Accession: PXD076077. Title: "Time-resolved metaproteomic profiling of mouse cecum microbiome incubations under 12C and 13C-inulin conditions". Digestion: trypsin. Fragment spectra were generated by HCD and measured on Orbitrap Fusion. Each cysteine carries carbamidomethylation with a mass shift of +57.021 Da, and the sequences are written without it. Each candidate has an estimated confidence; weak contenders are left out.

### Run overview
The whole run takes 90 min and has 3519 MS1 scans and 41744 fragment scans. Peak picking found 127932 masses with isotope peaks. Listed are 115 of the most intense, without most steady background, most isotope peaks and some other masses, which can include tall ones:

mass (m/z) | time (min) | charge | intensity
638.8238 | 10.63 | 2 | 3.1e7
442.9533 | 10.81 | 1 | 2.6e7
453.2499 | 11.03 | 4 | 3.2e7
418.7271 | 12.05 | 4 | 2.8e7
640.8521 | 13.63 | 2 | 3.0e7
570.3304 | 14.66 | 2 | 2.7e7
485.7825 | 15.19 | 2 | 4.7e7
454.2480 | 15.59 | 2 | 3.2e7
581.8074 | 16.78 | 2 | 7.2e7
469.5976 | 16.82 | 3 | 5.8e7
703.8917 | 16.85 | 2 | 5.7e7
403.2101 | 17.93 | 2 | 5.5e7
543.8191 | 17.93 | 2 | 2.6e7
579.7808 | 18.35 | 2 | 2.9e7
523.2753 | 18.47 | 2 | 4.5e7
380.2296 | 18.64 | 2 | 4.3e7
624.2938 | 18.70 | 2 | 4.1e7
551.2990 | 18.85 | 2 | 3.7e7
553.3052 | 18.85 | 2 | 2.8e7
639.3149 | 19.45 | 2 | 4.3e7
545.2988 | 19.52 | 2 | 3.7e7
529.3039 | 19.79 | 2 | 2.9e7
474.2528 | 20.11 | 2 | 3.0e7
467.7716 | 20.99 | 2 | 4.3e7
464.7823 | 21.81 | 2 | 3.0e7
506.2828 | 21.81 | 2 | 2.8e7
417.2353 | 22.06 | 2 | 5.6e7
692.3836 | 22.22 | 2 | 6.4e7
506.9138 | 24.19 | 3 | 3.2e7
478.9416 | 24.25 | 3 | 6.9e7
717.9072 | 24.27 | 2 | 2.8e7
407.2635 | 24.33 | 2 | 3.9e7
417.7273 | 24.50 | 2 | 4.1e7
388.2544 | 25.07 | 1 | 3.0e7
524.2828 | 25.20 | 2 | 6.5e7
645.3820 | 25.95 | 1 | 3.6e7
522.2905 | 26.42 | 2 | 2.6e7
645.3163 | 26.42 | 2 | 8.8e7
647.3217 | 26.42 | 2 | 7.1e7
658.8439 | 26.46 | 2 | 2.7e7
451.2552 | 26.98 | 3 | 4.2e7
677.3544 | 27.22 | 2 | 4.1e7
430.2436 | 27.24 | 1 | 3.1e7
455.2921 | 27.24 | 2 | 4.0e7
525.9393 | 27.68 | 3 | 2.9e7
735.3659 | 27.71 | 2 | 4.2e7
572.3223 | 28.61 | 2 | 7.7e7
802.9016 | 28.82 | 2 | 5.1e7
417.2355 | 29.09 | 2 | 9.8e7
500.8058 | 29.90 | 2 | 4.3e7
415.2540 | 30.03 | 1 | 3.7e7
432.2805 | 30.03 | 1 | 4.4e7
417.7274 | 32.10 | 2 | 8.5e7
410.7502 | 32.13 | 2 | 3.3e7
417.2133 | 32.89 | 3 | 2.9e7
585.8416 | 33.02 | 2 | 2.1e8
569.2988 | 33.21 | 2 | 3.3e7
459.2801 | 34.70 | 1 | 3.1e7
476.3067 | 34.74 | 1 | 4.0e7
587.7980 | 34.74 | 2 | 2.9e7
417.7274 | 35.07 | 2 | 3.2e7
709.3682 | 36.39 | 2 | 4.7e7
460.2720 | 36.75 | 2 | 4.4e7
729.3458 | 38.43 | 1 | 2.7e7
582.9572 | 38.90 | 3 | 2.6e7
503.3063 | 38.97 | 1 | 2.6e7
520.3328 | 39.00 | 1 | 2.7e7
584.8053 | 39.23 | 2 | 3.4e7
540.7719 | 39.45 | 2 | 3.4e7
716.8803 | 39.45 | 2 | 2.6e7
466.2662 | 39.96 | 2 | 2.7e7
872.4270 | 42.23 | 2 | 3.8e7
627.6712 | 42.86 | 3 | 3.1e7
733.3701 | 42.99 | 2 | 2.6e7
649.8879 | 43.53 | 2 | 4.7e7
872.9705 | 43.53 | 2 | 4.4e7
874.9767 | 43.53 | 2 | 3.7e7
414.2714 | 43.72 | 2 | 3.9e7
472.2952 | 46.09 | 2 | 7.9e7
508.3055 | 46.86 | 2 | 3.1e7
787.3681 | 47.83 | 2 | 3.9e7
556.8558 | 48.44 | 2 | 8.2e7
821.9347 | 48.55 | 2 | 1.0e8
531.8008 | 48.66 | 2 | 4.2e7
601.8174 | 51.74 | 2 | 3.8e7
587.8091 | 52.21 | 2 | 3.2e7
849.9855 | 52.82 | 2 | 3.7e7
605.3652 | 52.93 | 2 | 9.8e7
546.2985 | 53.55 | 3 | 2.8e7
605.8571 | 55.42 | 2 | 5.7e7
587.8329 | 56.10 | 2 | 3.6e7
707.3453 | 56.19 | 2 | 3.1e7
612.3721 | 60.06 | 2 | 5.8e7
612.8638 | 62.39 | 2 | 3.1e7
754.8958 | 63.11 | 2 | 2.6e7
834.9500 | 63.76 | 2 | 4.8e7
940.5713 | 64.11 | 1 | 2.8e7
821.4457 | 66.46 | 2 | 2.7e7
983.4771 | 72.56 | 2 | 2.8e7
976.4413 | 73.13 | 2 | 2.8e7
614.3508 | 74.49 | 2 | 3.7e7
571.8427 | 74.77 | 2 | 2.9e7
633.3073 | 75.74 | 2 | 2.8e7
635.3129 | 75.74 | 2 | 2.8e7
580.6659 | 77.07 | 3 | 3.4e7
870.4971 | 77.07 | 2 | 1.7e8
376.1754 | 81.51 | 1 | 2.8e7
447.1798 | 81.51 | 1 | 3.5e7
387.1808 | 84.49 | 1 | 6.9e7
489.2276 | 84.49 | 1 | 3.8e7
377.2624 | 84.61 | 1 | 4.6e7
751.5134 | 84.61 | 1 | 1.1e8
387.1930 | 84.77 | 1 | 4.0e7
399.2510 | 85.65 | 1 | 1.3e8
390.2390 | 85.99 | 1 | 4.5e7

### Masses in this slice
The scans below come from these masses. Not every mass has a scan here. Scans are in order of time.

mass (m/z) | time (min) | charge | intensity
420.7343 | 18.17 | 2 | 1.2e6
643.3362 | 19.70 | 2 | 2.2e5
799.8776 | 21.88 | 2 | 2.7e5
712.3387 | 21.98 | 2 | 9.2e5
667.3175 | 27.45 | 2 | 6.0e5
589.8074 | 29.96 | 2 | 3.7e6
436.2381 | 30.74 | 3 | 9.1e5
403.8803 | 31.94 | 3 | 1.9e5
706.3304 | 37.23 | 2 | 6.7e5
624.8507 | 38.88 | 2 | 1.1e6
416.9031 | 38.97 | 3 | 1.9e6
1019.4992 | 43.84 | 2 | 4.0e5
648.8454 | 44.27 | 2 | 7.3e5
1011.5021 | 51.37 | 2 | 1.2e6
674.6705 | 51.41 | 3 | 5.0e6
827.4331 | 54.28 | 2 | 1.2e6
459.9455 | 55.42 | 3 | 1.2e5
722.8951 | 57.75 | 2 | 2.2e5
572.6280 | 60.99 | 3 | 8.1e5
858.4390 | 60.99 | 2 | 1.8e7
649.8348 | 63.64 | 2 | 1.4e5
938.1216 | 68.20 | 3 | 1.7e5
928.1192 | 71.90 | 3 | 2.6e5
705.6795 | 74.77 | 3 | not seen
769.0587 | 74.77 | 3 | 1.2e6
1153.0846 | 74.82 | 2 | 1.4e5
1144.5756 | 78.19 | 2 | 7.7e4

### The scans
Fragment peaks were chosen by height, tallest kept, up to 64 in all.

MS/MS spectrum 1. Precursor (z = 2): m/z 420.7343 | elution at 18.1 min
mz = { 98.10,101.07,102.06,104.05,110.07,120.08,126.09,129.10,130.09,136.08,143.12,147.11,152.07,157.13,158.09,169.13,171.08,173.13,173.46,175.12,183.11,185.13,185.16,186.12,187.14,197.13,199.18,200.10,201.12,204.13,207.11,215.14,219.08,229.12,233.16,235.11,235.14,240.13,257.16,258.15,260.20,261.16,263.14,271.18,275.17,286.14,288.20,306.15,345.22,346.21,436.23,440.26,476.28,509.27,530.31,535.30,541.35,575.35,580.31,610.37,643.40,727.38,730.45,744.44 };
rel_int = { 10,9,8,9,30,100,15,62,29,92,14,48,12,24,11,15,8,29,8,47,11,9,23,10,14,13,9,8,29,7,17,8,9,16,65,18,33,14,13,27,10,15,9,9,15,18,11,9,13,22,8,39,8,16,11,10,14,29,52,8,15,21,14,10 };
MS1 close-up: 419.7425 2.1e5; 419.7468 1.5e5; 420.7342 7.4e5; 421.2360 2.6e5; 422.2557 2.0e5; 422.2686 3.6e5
Top candidate: LFAYAQK
Confidence in the match: 0.95
Annotation: [(147.11, "y1"), (275.17, "y2"), (346.21, "y3"), (509.27, "y4"), (580.31, "y5"), (727.38, "y6"), (261.16, "b2"), (129.10, "y1-H2O"), (130.09, "y1-NH3"), (257.16, "y2-H2O"), (258.15, "y2-NH3"), (233.16, "a2"), (306.15, "AYA internal"), (101.07, "Imm-Q"), (120.08, "Imm-F"), (136.08, "Imm-Y")]

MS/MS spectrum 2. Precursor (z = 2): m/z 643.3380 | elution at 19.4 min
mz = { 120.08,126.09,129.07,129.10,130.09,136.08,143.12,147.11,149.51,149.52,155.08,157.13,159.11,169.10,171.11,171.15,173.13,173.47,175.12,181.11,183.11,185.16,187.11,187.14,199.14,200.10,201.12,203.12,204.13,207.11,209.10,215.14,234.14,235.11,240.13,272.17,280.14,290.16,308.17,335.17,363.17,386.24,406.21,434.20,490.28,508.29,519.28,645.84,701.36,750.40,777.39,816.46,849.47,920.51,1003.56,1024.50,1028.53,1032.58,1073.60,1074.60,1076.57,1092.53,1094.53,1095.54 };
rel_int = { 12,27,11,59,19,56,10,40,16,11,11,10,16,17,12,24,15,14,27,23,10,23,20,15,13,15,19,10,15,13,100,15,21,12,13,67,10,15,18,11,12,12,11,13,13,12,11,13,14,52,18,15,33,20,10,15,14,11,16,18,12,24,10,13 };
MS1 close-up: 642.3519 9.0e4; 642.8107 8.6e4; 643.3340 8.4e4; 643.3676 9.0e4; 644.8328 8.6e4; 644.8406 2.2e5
Top candidate: HAVTVPM[+15.9949]LADSK at M+1
Confidence in the match: 0.60
Annotation: [(147.11, "y1"), (234.14, "y2"), (777.39, "y7"), (1076.57, "y10"), (209.10, "b2"), (308.17, "b3"), (508.29, "b5"), (129.10, "y1-H2O"), (130.09, "y1-NH3"), (290.16, "b3-H2O"), (490.28, "b5-H2O"), (181.11, "a2")]

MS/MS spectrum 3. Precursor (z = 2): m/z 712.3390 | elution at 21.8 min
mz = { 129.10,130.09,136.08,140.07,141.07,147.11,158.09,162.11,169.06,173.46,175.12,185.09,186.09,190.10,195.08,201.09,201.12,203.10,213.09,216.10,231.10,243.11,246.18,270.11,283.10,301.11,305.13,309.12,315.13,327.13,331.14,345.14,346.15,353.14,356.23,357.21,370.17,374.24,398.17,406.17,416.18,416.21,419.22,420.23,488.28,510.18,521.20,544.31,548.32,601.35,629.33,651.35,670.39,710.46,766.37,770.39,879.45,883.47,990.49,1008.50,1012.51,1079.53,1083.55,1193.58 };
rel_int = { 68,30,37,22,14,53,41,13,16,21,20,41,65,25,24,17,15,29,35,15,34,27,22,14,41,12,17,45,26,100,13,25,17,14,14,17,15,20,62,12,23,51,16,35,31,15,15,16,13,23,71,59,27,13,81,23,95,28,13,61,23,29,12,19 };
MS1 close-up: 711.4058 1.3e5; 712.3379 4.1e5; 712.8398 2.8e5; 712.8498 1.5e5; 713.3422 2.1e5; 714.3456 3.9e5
Top candidate: ETNAELDYNQVK
Confidence in the match: 0.99
Annotation: [(147.11, "y1"), (246.18, "y2"), (374.24, "y3"), (488.28, "y4"), (651.35, "y5"), (766.37, "y6"), (879.45, "y7"), (1008.50, "y8"), (1079.53, "y9"), (1193.58, "y10"), (231.10, "b2"), (345.14, "b3"), (416.18, "b4"), (129.10, "y1-H2O"), (130.09, "y1-NH3"), (356.23, "y3-H2O"), (357.21, "y3-NH3"), (990.49, "y8-H2O"), (213.09, "b2-H2O"), (327.13, "b3-H2O"), (398.17, "b4-H2O"), (203.10, "a2"), (158.09, "NA-CO internal"), (186.09, "NA internal"), (201.09, "AE internal"), (216.10, "TN internal"), (243.11, "NQ internal"), (315.13, "NAE internal"), (406.17, "YNQ internal"), (521.20, "DYNQ internal"), (136.08, "Imm-Y")]

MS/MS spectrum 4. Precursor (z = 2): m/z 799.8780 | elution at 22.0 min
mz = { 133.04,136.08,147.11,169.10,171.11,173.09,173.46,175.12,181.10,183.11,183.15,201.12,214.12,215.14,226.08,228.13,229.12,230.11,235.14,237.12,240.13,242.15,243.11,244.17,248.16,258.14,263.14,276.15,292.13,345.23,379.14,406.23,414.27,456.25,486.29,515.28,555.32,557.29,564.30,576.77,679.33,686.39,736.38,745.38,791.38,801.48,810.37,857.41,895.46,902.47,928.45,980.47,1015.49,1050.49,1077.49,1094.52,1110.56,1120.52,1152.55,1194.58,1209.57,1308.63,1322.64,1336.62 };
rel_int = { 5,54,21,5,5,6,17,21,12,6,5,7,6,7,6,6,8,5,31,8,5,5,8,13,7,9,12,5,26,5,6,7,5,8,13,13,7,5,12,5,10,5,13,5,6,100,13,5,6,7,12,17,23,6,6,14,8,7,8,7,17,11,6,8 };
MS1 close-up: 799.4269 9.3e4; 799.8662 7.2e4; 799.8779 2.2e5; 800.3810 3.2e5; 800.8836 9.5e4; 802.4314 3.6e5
Top candidate: YVNQNGLMDGTSATK
Confidence in the match: 0.99
Annotation: [(147.11, "y1"), (248.16, "y2"), (406.23, "y4"), (564.30, "y6"), (679.33, "y7"), (810.37, "y8"), (980.47, "y10"), (1094.52, "y11"), (1336.62, "y13"), (263.14, "b2"), (1077.49, "y11-NH3"), (235.14, "a2"), (136.08, "Imm-Y")]

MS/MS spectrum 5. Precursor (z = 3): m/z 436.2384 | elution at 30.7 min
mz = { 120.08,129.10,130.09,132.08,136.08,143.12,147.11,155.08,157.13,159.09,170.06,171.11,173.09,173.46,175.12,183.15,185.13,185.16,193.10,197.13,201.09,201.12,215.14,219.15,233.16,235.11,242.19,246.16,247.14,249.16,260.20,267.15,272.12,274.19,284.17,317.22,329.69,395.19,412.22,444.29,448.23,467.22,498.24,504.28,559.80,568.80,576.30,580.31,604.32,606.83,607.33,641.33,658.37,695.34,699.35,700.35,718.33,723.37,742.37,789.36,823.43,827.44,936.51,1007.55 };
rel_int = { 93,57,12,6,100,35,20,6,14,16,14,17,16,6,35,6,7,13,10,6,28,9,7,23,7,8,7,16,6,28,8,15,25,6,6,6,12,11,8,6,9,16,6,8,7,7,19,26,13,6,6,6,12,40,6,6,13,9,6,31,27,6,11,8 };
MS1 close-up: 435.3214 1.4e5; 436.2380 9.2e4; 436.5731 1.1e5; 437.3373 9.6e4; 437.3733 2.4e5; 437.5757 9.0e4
Top candidate: VAEALKDIYER
Confidence in the match: 0.99
Annotation: [(175.12, "y1"), (467.22, "y3"), (580.31, "y4"), (695.34, "y5"), (823.43, "y6"), (412.22, "y6(2+)"), (936.51, "y7"), (1007.55, "y8"), (504.28, "y8(2+)"), (568.80, "y9(2+)"), (604.32, "y10(2+)"), (171.11, "b2"), (559.80, "y9-H2O(2+)"), (143.12, "a2"), (272.12, "AEA internal"), (136.08, "Imm-Y")]

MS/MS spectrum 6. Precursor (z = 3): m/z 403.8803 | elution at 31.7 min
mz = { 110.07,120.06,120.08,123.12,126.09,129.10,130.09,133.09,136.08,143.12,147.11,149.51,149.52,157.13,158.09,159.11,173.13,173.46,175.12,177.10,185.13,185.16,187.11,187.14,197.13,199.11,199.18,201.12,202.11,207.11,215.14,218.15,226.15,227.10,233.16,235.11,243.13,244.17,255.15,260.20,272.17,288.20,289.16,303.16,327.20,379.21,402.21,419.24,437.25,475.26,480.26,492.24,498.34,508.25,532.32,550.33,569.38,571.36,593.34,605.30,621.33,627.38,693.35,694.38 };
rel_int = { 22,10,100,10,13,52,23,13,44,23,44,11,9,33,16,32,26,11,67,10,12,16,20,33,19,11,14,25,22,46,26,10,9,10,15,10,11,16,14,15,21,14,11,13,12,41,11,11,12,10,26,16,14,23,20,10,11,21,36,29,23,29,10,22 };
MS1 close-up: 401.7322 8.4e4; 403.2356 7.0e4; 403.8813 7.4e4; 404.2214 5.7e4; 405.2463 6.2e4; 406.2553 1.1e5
Top candidate: KAYEIPEFGR
Confidence in the match: 0.99
Annotation: [(175.12, "y1"), (379.21, "y3"), (508.25, "y4"), (605.30, "y5"), (303.16, "y5(2+)"), (492.24, "b4"), (158.09, "y1-NH3"), (120.08, "Imm-F"), (136.08, "Imm-Y")]

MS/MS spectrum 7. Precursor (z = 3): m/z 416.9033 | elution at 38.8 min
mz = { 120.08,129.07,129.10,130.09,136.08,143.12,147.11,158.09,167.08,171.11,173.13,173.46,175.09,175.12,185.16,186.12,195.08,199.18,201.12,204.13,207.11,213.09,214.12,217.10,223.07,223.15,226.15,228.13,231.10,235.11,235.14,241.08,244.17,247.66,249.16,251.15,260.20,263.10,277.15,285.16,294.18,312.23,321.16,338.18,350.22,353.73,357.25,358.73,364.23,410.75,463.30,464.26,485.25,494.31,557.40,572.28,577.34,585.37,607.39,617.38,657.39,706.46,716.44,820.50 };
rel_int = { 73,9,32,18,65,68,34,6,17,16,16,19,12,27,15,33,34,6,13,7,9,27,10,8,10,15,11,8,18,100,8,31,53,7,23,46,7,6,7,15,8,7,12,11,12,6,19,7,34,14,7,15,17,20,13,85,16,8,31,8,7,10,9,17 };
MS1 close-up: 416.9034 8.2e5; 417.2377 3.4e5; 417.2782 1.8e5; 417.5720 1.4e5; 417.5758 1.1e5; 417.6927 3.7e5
Top candidate: EEGLNVIHLPK
Confidence in the match: 0.99
Annotation: [(147.11, "y1"), (244.17, "y2"), (357.25, "y3"), (494.31, "y4"), (247.66, "y4(2+)"), (607.39, "y5"), (706.46, "y6"), (353.73, "y6(2+)"), (820.50, "y7"), (410.75, "y7(2+)"), (129.10, "y1-H2O"), (130.09, "y1-NH3"), (226.15, "y2-H2O"), (241.08, "b2-H2O"), (231.10, "a2"), (285.16, "GLN internal"), (350.22, "VIH internal"), (364.23, "IHL internal"), (463.30, "VIHL internal"), (464.26, "NVIH internal")]

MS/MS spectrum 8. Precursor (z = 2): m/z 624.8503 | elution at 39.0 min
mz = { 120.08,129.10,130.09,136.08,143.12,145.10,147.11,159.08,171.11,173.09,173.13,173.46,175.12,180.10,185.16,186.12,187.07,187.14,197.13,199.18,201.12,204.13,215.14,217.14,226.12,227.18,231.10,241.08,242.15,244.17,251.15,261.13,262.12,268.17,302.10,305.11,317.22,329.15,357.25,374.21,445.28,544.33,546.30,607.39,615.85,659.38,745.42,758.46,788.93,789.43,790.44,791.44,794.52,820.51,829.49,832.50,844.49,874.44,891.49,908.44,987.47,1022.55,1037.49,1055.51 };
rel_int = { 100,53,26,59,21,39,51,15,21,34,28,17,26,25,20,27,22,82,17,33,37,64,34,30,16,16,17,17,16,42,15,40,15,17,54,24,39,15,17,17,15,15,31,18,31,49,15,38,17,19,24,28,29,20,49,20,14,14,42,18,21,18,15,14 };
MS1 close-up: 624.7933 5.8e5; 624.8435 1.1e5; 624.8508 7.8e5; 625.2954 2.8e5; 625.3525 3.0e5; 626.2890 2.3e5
Same neutral mass as scan 7, in a different charge state and at about the same time. Shared peaks include that scan's y1, y2, y3, y5 and y7.
Top candidate: EEGLNVIHLPK
Confidence in the match: 0.90
Annotation: [(147.11, "y1"), (244.17, "y2"), (357.25, "y3"), (607.39, "y5"), (820.51, "y7"), (129.10, "y1-H2O"), (130.09, "y1-NH3"), (241.08, "b2-H2O"), (874.44, "b8-H2O"), (231.10, "a2"), (615.85, "p-H2O(2+)")]

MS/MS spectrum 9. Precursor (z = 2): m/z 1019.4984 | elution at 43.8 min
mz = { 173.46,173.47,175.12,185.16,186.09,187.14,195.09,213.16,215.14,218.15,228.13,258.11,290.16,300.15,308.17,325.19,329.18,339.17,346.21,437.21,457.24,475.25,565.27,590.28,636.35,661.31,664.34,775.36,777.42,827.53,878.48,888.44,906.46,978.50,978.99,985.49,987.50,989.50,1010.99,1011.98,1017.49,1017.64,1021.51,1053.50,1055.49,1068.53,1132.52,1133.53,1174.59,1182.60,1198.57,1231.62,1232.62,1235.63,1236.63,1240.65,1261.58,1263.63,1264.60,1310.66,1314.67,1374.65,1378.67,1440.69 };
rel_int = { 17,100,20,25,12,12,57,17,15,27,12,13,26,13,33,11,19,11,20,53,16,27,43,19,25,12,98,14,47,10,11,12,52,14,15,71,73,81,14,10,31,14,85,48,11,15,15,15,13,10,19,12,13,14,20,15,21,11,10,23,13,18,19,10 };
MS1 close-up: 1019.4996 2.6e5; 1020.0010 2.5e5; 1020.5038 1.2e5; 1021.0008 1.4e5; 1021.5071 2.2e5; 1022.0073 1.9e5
Top candidate: HGLEQVIEM[+15.9949]PLNADEQAK
Confidence in the match: 0.99
Annotation: [(218.15, "y2"), (346.21, "y3"), (475.25, "y4"), (590.28, "y5"), (661.31, "y6"), (775.36, "y7"), (888.44, "y8"), (985.49, "y9"), (1132.52, "y10"), (1261.58, "y11"), (1374.65, "y12"), (195.09, "b2"), (308.17, "b3"), (437.21, "b4"), (565.27, "b5"), (664.34, "b6"), (777.42, "b7"), (906.46, "b8"), (1053.50, "b9"), (1263.63, "b11"), (329.18, "y3-NH3"), (457.24, "y4-H2O"), (1068.53, "y10-CH4SO"), (1310.66, "y12-CH4SO"), (290.16, "b3-H2O"), (989.50, "b9-CH4SO"), (1133.53, "b10-NH3"), (636.35, "a6"), (878.48, "a8"), (987.50, "p-CH4SO(2+)"), (1010.99, "p-NH3(2+)"), (185.16, "VI-CO internal"), (186.09, "NA internal"), (213.16, "VI internal"), (228.13, "QV internal"), (258.11, "EQ internal"), (300.15, "GLE internal"), (325.19, "PLN internal")]

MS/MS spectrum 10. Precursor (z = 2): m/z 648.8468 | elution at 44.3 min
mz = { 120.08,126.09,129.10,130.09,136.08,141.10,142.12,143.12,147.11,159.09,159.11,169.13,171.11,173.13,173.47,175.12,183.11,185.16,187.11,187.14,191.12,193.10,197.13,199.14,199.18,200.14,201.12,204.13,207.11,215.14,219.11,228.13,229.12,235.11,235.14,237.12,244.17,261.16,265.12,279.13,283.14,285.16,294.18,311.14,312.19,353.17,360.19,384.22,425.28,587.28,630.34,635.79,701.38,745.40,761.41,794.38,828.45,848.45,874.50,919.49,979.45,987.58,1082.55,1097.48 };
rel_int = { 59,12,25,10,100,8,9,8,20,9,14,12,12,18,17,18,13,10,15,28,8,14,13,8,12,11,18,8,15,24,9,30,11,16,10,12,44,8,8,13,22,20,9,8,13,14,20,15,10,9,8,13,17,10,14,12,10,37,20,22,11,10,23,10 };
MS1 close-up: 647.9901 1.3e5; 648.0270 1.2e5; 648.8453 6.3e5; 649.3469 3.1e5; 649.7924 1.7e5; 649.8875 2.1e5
Top candidate: LTYAFADATVPK
Confidence in the match: 0.99
Annotation: [(147.11, "y1"), (244.17, "y2"), (630.34, "y6"), (701.38, "y7"), (848.45, "y8"), (919.49, "y9"), (1082.55, "y10"), (215.14, "b2"), (129.10, "y1-H2O"), (130.09, "y1-NH3"), (197.13, "b2-H2O"), (360.19, "b3-H2O"), (187.14, "a2"), (120.08, "Imm-F"), (136.08, "Imm-Y")]

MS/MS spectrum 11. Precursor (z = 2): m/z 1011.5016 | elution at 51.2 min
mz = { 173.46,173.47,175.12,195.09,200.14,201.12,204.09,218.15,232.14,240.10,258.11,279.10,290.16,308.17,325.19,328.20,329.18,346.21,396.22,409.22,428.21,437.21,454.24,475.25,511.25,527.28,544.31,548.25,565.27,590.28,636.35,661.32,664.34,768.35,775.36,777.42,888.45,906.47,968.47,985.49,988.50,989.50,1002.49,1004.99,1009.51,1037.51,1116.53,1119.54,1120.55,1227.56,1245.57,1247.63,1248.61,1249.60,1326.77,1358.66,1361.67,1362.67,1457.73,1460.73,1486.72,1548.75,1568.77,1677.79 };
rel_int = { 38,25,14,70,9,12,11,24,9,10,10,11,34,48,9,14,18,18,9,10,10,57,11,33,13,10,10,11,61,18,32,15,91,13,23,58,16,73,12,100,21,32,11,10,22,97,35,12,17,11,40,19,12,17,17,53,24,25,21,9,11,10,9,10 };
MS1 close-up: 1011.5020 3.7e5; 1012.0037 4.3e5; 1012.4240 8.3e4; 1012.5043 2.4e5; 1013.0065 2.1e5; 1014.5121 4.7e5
Relative to scan 9, the neutral mass is about 15.99 Da lighter. Recurring here: scan 9's b8, y2, y3, y4, y5, y6, y7 and y9. Moved by the same mass: scan 9's b9 to 1037.51, y10 to 1116.53, y11 to 1245.57, y12 to 1358.66.
Top candidate: HGLEQVIEMPLNADEQAK
Confidence in the match: 0.99
Annotation: [(218.15, "y2"), (346.21, "y3"), (475.25, "y4"), (590.28, "y5"), (661.32, "y6"), (775.36, "y7"), (985.49, "y9"), (1116.53, "y10"), (1245.57, "y11"), (1358.66, "y12"), (1457.73, "y13"), (195.09, "b2"), (308.17, "b3"), (437.21, "b4"), (565.27, "b5"), (664.34, "b6"), (777.42, "b7"), (906.47, "b8"), (1037.51, "b9"), (1361.67, "b12"), (200.14, "y2-H2O"), (201.12, "y2-NH3"), (328.20, "y3-H2O"), (329.18, "y3-NH3"), (968.47, "y9-NH3"), (1227.56, "y11-H2O"), (1568.77, "y14-NH3"), (290.16, "b3-H2O"), (548.25, "b5-NH3"), (409.22, "a4"), (636.35, "a6"), (1009.51, "a9"), (1002.49, "p-H2O(2+)"), (240.10, "EQ-H2O internal"), (258.11, "EQ internal"), (325.19, "PLN internal"), (396.22, "PLNA internal"), (428.21, "GLEQ internal"), (511.25, "PLNAD internal"), (1362.67, "b12 13C")]

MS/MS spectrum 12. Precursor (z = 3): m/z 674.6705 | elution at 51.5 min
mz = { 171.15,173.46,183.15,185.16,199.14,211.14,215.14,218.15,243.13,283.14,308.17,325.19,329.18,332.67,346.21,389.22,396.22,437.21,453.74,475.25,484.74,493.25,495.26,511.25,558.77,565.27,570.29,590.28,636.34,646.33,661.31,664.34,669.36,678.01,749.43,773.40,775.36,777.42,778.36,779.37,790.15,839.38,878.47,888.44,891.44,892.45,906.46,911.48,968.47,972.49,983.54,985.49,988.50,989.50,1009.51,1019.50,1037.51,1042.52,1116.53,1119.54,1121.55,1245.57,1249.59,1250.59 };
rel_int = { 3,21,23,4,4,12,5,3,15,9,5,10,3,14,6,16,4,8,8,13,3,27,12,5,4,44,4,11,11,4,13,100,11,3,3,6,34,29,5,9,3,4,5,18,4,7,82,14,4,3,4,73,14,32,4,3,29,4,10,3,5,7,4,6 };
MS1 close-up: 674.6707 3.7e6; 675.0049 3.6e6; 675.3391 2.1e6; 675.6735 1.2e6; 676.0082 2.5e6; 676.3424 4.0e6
The same neutral mass as scan 11, at another charge and at about the same time. Shared peaks include that scan's y3, y4, y5, y6, y7, y9, y10 and y11.
Top candidate: HGLEQVIEMPLNADEQAK
Confidence in the match: 0.99
Annotation: [(218.15, "y2"), (346.21, "y3"), (475.25, "y4"), (590.28, "y5"), (661.31, "y6"), (775.36, "y7"), (888.44, "y8"), (985.49, "y9"), (493.25, "y9(2+)"), (1116.53, "y10"), (558.77, "y10(2+)"), (1245.57, "y11"), (308.17, "b3"), (437.21, "b4"), (565.27, "b5"), (283.14, "b5(2+)"), (664.34, "b6"), (332.67, "b6(2+)"), (777.42, "b7"), (389.22, "b7(2+)"), (906.46, "b8"), (453.74, "b8(2+)"), (1037.51, "b9"), (329.18, "y3-NH3"), (968.47, "y9-NH3"), (484.74, "y9-NH3(2+)"), (646.33, "b6-H2O"), (1019.50, "b9-H2O"), (636.34, "a6"), (749.43, "a7"), (878.47, "a8"), (1009.51, "a9"), (183.15, "PL-CO internal"), (211.14, "PL internal"), (215.14, "LE-CO internal"), (243.13, "LE internal"), (325.19, "PLN internal"), (396.22, "PLNA internal"), (511.25, "PLNAD internal")]

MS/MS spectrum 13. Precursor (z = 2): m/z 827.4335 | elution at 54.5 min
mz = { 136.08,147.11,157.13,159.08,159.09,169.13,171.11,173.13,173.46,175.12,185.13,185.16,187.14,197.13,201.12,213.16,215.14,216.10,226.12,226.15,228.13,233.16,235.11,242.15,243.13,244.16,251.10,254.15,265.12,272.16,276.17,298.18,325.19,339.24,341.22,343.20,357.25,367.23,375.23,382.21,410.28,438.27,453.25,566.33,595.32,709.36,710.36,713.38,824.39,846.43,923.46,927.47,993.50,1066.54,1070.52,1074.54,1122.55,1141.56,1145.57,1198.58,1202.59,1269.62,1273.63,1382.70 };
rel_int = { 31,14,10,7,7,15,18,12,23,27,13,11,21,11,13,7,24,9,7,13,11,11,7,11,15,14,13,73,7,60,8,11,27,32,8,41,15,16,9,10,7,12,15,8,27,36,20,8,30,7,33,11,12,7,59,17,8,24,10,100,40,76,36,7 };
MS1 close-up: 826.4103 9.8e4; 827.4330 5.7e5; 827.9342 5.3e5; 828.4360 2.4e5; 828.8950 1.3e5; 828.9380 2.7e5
Top candidate: IGTIAGAFVDNGYVTR
Confidence in the match: 0.99
Annotation: [(175.12, "y1"), (276.17, "y2"), (375.23, "y3"), (595.32, "y5"), (709.36, "y6"), (824.39, "y7"), (923.46, "y8"), (1070.52, "y9"), (1141.56, "y10"), (1198.58, "y11"), (1269.62, "y12"), (1382.70, "y13"), (171.11, "b2"), (272.16, "b3"), (254.15, "b3-H2O"), (367.23, "b4-H2O"), (438.27, "b5-H2O"), (566.33, "b7-H2O"), (244.16, "a3"), (157.13, "IA-CO internal"), (159.08, "GT internal"), (173.13, "VT-CO internal"), (185.13, "IA internal"), (187.14, "TI-CO internal"), (197.13, "TI-H2O internal"), (201.12, "VT internal"), (215.14, "TI internal"), (242.15, "IAG internal"), (343.20, "GTIA internal"), (136.08, "Imm-Y")]

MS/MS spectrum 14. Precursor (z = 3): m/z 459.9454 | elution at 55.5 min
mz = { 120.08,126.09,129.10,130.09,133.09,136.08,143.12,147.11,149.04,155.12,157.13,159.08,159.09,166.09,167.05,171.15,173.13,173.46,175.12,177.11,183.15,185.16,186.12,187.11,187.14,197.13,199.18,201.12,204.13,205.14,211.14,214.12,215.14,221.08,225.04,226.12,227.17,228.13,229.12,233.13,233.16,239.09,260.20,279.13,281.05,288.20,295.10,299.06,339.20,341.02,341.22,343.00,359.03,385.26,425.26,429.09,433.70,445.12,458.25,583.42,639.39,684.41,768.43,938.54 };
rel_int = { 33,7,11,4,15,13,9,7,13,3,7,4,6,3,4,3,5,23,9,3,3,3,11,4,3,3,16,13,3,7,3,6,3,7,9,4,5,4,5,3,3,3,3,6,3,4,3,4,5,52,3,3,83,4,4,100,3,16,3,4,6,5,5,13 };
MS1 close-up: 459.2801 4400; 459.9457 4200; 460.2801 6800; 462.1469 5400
Top candidate: LLNVGLETLHLR
Confidence in the match: 0.90
Annotation: [(175.12, "y1"), (288.20, "y2"), (425.26, "y3"), (639.39, "y5"), (768.43, "y6"), (938.54, "y8"), (227.17, "b2"), (341.22, "b3"), (199.18, "a2")]

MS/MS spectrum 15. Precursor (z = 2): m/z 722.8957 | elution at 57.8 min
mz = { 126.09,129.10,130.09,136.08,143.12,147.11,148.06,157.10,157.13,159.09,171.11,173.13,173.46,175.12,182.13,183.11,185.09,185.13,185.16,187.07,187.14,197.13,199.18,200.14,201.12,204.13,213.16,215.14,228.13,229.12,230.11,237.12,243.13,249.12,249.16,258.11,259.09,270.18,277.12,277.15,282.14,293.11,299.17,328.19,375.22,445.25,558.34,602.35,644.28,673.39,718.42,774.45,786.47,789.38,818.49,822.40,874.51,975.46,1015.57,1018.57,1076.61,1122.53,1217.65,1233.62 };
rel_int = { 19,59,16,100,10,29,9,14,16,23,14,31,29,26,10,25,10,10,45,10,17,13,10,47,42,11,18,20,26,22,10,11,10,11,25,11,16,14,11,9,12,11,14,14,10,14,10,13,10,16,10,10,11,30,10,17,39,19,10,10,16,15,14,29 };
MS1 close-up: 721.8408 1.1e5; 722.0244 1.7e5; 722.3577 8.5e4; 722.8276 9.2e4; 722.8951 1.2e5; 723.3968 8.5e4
Top candidate: QVAMTQLAGGLLDK
Confidence in the match: 0.99
Annotation: [(147.11, "y1"), (375.22, "y3"), (602.35, "y6"), (673.39, "y7"), (786.47, "y8"), (1015.57, "y10"), (1217.65, "y12"), (228.13, "b2"), (299.17, "b3"), (129.10, "y1-H2O"), (130.09, "y1-NH3"), (282.14, "b3-NH3"), (200.14, "a2")]

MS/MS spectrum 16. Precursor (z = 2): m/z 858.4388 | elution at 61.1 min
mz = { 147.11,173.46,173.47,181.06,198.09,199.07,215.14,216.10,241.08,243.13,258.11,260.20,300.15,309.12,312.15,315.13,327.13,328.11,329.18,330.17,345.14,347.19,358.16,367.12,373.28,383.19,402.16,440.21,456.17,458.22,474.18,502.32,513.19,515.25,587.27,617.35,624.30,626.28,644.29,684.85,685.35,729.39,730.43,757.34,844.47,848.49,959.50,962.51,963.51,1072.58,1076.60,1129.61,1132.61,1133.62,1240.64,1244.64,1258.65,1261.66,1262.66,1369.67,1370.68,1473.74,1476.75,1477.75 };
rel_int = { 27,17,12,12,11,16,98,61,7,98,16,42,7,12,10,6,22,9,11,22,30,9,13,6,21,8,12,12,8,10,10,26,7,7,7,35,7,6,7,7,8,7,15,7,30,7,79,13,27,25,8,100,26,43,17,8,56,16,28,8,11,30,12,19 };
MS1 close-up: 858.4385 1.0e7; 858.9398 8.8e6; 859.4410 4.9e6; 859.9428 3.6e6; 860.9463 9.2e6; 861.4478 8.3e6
Top candidate: IESQEGIDNIDEILK
Confidence in the match: 0.99
Annotation: [(147.11, "y1"), (260.20, "y2"), (373.28, "y3"), (502.32, "y4"), (617.35, "y5"), (730.43, "y6"), (844.47, "y7"), (959.50, "y8"), (1072.58, "y9"), (1129.61, "y10"), (1258.65, "y11"), (1473.74, "y13"), (243.13, "b2"), (330.17, "b3"), (458.22, "b4"), (587.27, "b5"), (644.29, "b6"), (1240.64, "y11-H2O"), (1369.67, "y12-NH3"), (684.85, "y12-H2O(2+)"), (312.15, "b3-H2O"), (440.21, "b4-H2O"), (626.28, "b6-H2O"), (215.14, "a2"), (198.09, "SQ-H2O internal"), (216.10, "SQ internal"), (258.11, "QE internal"), (300.15, "EGI internal"), (315.13, "QEG internal"), (327.13, "ESQ-H2O internal"), (345.14, "ESQ internal"), (358.16, "IDE internal"), (402.16, "SQEG internal"), (474.18, "ESQE internal"), (685.35, "y12-H2O(2+) 13C"), (1370.68, "y12-NH3 13C")]

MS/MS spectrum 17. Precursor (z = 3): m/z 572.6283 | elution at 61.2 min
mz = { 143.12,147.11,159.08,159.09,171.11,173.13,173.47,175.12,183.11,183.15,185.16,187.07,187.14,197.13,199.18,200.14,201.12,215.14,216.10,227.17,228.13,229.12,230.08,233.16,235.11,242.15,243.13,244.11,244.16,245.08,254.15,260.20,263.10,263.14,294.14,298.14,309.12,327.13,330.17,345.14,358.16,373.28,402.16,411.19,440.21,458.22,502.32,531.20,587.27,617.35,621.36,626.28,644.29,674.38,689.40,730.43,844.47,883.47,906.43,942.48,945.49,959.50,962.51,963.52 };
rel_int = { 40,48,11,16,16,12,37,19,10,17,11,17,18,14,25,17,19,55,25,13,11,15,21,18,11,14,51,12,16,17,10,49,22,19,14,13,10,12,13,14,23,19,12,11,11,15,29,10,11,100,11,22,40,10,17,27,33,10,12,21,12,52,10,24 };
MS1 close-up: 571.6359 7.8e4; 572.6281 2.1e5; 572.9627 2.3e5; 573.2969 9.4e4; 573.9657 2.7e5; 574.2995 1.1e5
Same neutral mass as scan 16, at another charge and at about the same time. Shared peaks include scan 16's y1, y2, y3, y4, y5, y6, y7 and y8.
Top candidate: IESQEGIDNIDEILK
Confidence in the match: 0.99
Annotation: [(147.11, "y1"), (260.20, "y2"), (373.28, "y3"), (187.14, "y3(2+)"), (502.32, "y4"), (617.35, "y5"), (730.43, "y6"), (844.47, "y7"), (959.50, "y8"), (243.13, "b2"), (330.17, "b3"), (458.22, "b4"), (587.27, "b5"), (644.29, "b6"), (942.48, "y8-NH3"), (440.21, "b4-H2O"), (626.28, "b6-H2O"), (215.14, "a2"), (143.12, "GI-CO internal"), (159.08, "EG-CO internal"), (171.11, "GI internal"), (187.07, "EG internal"), (199.18, "IL-CO internal"), (200.14, "NI-CO internal"), (201.12, "ID-CO internal"), (216.10, "SQ internal"), (227.17, "IL internal"), (228.13, "NI internal"), (229.12, "ID internal"), (230.08, "DN internal"), (245.08, "DE internal"), (327.13, "ESQ-H2O internal"), (345.14, "ESQ internal"), (358.16, "IDE internal"), (402.16, "SQEG internal")]

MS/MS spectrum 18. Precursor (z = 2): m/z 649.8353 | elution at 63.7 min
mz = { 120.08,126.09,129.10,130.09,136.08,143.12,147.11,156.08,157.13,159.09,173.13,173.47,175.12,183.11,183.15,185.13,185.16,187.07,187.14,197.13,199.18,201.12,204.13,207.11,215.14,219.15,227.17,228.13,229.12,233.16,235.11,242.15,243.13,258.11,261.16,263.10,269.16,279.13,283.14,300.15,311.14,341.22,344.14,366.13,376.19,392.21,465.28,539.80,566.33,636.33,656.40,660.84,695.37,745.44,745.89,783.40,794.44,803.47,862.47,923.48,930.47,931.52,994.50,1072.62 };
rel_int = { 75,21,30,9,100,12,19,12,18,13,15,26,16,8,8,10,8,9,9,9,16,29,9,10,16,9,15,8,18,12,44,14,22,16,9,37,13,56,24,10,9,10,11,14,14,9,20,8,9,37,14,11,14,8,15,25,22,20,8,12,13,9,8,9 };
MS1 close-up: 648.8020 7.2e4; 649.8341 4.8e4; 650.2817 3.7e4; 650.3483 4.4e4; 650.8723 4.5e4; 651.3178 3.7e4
Top candidate: DFLEVETPVLH
Confidence in the match: 0.99
Annotation: [(156.08, "y1"), (269.16, "y2"), (465.28, "y4"), (566.33, "y5"), (695.37, "y6"), (794.44, "y7"), (923.48, "y8"), (263.10, "b2"), (376.19, "b3"), (235.11, "a2"), (120.08, "Imm-F")]

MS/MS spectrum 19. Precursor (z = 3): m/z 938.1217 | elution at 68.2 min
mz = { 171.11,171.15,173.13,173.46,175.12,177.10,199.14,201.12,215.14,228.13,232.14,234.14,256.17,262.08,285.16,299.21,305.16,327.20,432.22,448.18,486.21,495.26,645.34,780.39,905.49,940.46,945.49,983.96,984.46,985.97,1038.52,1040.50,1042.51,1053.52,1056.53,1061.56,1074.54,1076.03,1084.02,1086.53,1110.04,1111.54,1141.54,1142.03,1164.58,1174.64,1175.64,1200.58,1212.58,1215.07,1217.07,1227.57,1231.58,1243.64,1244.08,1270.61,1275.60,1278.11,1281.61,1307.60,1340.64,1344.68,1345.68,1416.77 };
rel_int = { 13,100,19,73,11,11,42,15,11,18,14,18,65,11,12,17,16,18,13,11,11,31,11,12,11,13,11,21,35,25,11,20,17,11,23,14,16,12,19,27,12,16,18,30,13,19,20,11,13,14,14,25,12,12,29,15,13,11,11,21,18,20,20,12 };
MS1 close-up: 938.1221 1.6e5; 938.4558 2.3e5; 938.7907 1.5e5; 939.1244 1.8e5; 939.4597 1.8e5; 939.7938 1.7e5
Top candidate: VVGAGFDSLSNYYVLGM[+15.9949]KDEGVNFSK
Confidence in the match: 0.99
Annotation: [(234.14, "y2"), (495.26, "y4"), (780.39, "y7"), (1227.57, "y11"), (1340.64, "y12"), (983.96, "y17(2+)"), (1040.50, "y18(2+)"), (1084.02, "y19(2+)"), (1141.54, "y20(2+)"), (1215.07, "y21(2+)"), (1307.60, "y24(2+)"), (199.14, "b2"), (256.17, "b3"), (327.20, "b4"), (1275.60, "y24-CH4SO(2+)"), (1281.61, "b24-NH3(2+)"), (171.15, "a2"), (299.21, "a4"), (228.13, "VGA internal"), (285.16, "VGAG internal"), (984.46, "y17(2+) 13C"), (1142.03, "y20(2+) 13C")]

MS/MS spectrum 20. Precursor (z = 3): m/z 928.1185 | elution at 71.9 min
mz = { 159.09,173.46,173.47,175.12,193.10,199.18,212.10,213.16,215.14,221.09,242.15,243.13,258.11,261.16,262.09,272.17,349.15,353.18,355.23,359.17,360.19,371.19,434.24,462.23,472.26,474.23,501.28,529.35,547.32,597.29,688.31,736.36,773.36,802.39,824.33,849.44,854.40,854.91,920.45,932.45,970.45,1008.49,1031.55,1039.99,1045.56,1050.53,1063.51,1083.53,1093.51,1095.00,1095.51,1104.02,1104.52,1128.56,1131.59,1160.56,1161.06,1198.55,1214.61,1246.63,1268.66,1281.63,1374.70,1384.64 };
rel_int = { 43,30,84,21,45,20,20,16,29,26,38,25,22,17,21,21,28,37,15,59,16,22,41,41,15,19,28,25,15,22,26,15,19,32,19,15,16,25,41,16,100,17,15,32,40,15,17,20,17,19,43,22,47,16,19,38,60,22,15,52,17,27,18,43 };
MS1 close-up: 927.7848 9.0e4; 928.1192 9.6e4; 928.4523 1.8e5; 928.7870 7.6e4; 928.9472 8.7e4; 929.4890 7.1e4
Top candidate: GYAGLLQEEIYEMHTTDVSDIIQR at M+1
Confidence in the match: 0.90
Annotation: [(175.12, "y1"), (529.35, "y4"), (854.40, "y14(2+)"), (1039.99, "y17(2+)"), (1104.02, "y18(2+)"), (1160.56, "y19(2+)"), (221.09, "b2"), (349.15, "b4"), (462.23, "b5"), (1095.00, "y18-H2O(2+)"), (1095.51, "y18-NH3(2+)"), (193.10, "a2"), (434.24, "a5"), (854.91, "y14(2+) 13C"), (1104.52, "y18(2+) 13C"), (1161.06, "y19(2+) 13C")]

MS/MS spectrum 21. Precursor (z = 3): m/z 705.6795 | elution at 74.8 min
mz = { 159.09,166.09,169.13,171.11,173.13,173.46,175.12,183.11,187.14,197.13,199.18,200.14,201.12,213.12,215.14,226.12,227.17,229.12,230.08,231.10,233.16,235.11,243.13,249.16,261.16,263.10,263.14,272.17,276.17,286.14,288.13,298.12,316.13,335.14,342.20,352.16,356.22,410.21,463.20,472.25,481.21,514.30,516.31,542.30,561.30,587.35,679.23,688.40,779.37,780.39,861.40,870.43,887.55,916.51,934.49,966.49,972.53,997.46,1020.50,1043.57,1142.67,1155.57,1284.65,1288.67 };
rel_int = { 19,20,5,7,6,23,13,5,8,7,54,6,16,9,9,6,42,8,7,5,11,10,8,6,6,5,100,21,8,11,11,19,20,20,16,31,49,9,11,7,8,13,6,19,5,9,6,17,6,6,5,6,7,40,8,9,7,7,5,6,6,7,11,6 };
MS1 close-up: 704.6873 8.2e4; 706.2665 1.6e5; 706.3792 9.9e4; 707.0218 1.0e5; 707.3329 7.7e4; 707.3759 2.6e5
Top candidate: GILGYTDEAVVSSDFLGDTR
Confidence in the match: 0.90
Annotation: [(175.12, "y1"), (276.17, "y2"), (561.30, "y5"), (997.46, "y9"), (171.11, "b2"), (1020.50, "y19-H2O(2+)")]

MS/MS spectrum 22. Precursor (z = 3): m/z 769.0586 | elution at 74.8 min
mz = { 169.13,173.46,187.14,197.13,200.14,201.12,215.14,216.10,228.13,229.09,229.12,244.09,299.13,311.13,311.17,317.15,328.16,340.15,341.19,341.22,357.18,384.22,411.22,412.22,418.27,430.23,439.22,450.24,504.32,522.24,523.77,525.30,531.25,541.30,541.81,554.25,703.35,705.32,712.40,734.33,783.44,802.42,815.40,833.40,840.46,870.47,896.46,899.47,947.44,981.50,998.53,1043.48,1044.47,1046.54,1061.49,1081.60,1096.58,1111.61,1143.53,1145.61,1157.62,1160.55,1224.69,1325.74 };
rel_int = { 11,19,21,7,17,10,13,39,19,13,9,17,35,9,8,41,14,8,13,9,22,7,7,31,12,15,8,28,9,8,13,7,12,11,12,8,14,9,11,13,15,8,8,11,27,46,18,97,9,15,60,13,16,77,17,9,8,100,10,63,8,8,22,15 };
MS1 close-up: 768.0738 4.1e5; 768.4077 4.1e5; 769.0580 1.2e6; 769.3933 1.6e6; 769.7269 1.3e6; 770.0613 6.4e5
Top candidate: QDLVDYVNNVVFPVNTFHGK
Confidence in the match: 0.99
Annotation: [(341.19, "y3"), (703.35, "y6"), (802.42, "y7"), (899.47, "y8"), (450.24, "y8(2+)"), (1046.54, "y9"), (523.77, "y9(2+)"), (1145.61, "y10"), (244.09, "b2"), (357.18, "b3"), (734.33, "b6"), (833.40, "b7"), (947.44, "b8"), (1061.49, "b9"), (1160.55, "b10"), (340.15, "b3-NH3"), (439.22, "b4-NH3"), (554.25, "b5-NH3"), (815.40, "b7-H2O"), (1043.48, "b9-H2O"), (1143.53, "b10-NH3"), (216.10, "a2"), (169.13, "PV-CO internal"), (197.13, "PV internal"), (201.12, "DL-CO internal"), (229.09, "NN internal"), (229.12, "DL internal"), (311.17, "PVN internal"), (328.16, "VNN internal"), (412.22, "PVNT internal")]

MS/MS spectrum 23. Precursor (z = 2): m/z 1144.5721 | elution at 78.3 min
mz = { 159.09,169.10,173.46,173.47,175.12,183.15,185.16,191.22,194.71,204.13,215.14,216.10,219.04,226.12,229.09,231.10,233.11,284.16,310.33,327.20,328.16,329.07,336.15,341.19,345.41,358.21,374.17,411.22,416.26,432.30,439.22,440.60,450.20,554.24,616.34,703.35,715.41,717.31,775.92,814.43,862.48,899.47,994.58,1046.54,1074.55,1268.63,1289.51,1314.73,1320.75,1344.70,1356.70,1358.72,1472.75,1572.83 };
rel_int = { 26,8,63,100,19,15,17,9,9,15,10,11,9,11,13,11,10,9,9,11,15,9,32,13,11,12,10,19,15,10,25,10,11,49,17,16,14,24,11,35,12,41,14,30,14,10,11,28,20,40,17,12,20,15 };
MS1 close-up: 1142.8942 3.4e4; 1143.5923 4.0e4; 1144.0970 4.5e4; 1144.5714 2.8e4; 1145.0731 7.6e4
Compared with scan 22, the neutral mass is about 17.02 Da lighter. Recurring here: scan 22's y3, y6, y8 and y9. Moved by the same mass: scan 22's b6 to 717.31.
Top candidate: [-17.0265]-QDLVDYVNNVVFPVNTFHGK
Confidence in the match: 0.99
Annotation: [(204.13, "y2"), (341.19, "y3"), (703.35, "y6"), (899.47, "y8"), (1046.54, "y9"), (1358.72, "y12"), (1472.75, "y13"), (439.22, "b4"), (554.24, "b5"), (717.31, "b6"), (411.22, "a4"), (328.16, "VNN internal")]

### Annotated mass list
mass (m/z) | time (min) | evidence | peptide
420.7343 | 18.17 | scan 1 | LFAYAQK
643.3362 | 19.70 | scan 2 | HAVTVPM[+15.9949]LADSK at M+1 (uncertain)
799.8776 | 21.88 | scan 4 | YVNQNGLMDGTSATK
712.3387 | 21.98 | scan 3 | ETNAELDYNQVK
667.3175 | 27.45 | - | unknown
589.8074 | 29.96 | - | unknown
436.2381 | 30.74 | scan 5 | VAEALKDIYER
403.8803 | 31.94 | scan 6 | KAYEIPEFGR
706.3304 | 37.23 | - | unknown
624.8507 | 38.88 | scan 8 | EEGLNVIHLPK
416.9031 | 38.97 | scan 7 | EEGLNVIHLPK
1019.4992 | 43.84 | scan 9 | HGLEQVIEM[+15.9949]PLNADEQAK
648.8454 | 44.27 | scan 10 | LTYAFADATVPK
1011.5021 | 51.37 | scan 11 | HGLEQVIEMPLNADEQAK
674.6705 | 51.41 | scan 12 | HGLEQVIEMPLNADEQAK
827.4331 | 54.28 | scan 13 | IGTIAGAFVDNGYVTR
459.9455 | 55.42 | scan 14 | LLNVGLETLHLR
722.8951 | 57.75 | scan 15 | QVAMTQLAGGLLDK
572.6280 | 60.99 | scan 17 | IESQEGIDNIDEILK
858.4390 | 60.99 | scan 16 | IESQEGIDNIDEILK
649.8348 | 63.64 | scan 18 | DFLEVETPVLH
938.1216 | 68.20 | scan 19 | VVGAGFDSLSNYYVLGM[+15.9949]KDEGVNFSK
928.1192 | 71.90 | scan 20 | GYAGLLQEEIYEMHTTDVSDIIQR at M+1
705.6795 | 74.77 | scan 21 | GILGYTDEAVVSSDFLGDTR
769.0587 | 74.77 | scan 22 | QDLVDYVNNVVFPVNTFHGK
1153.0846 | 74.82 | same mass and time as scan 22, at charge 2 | QDLVDYVNNVVFPVNTFHGK
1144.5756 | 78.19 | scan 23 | [-17.0265]-QDLVDYVNNVVFPVNTFHGK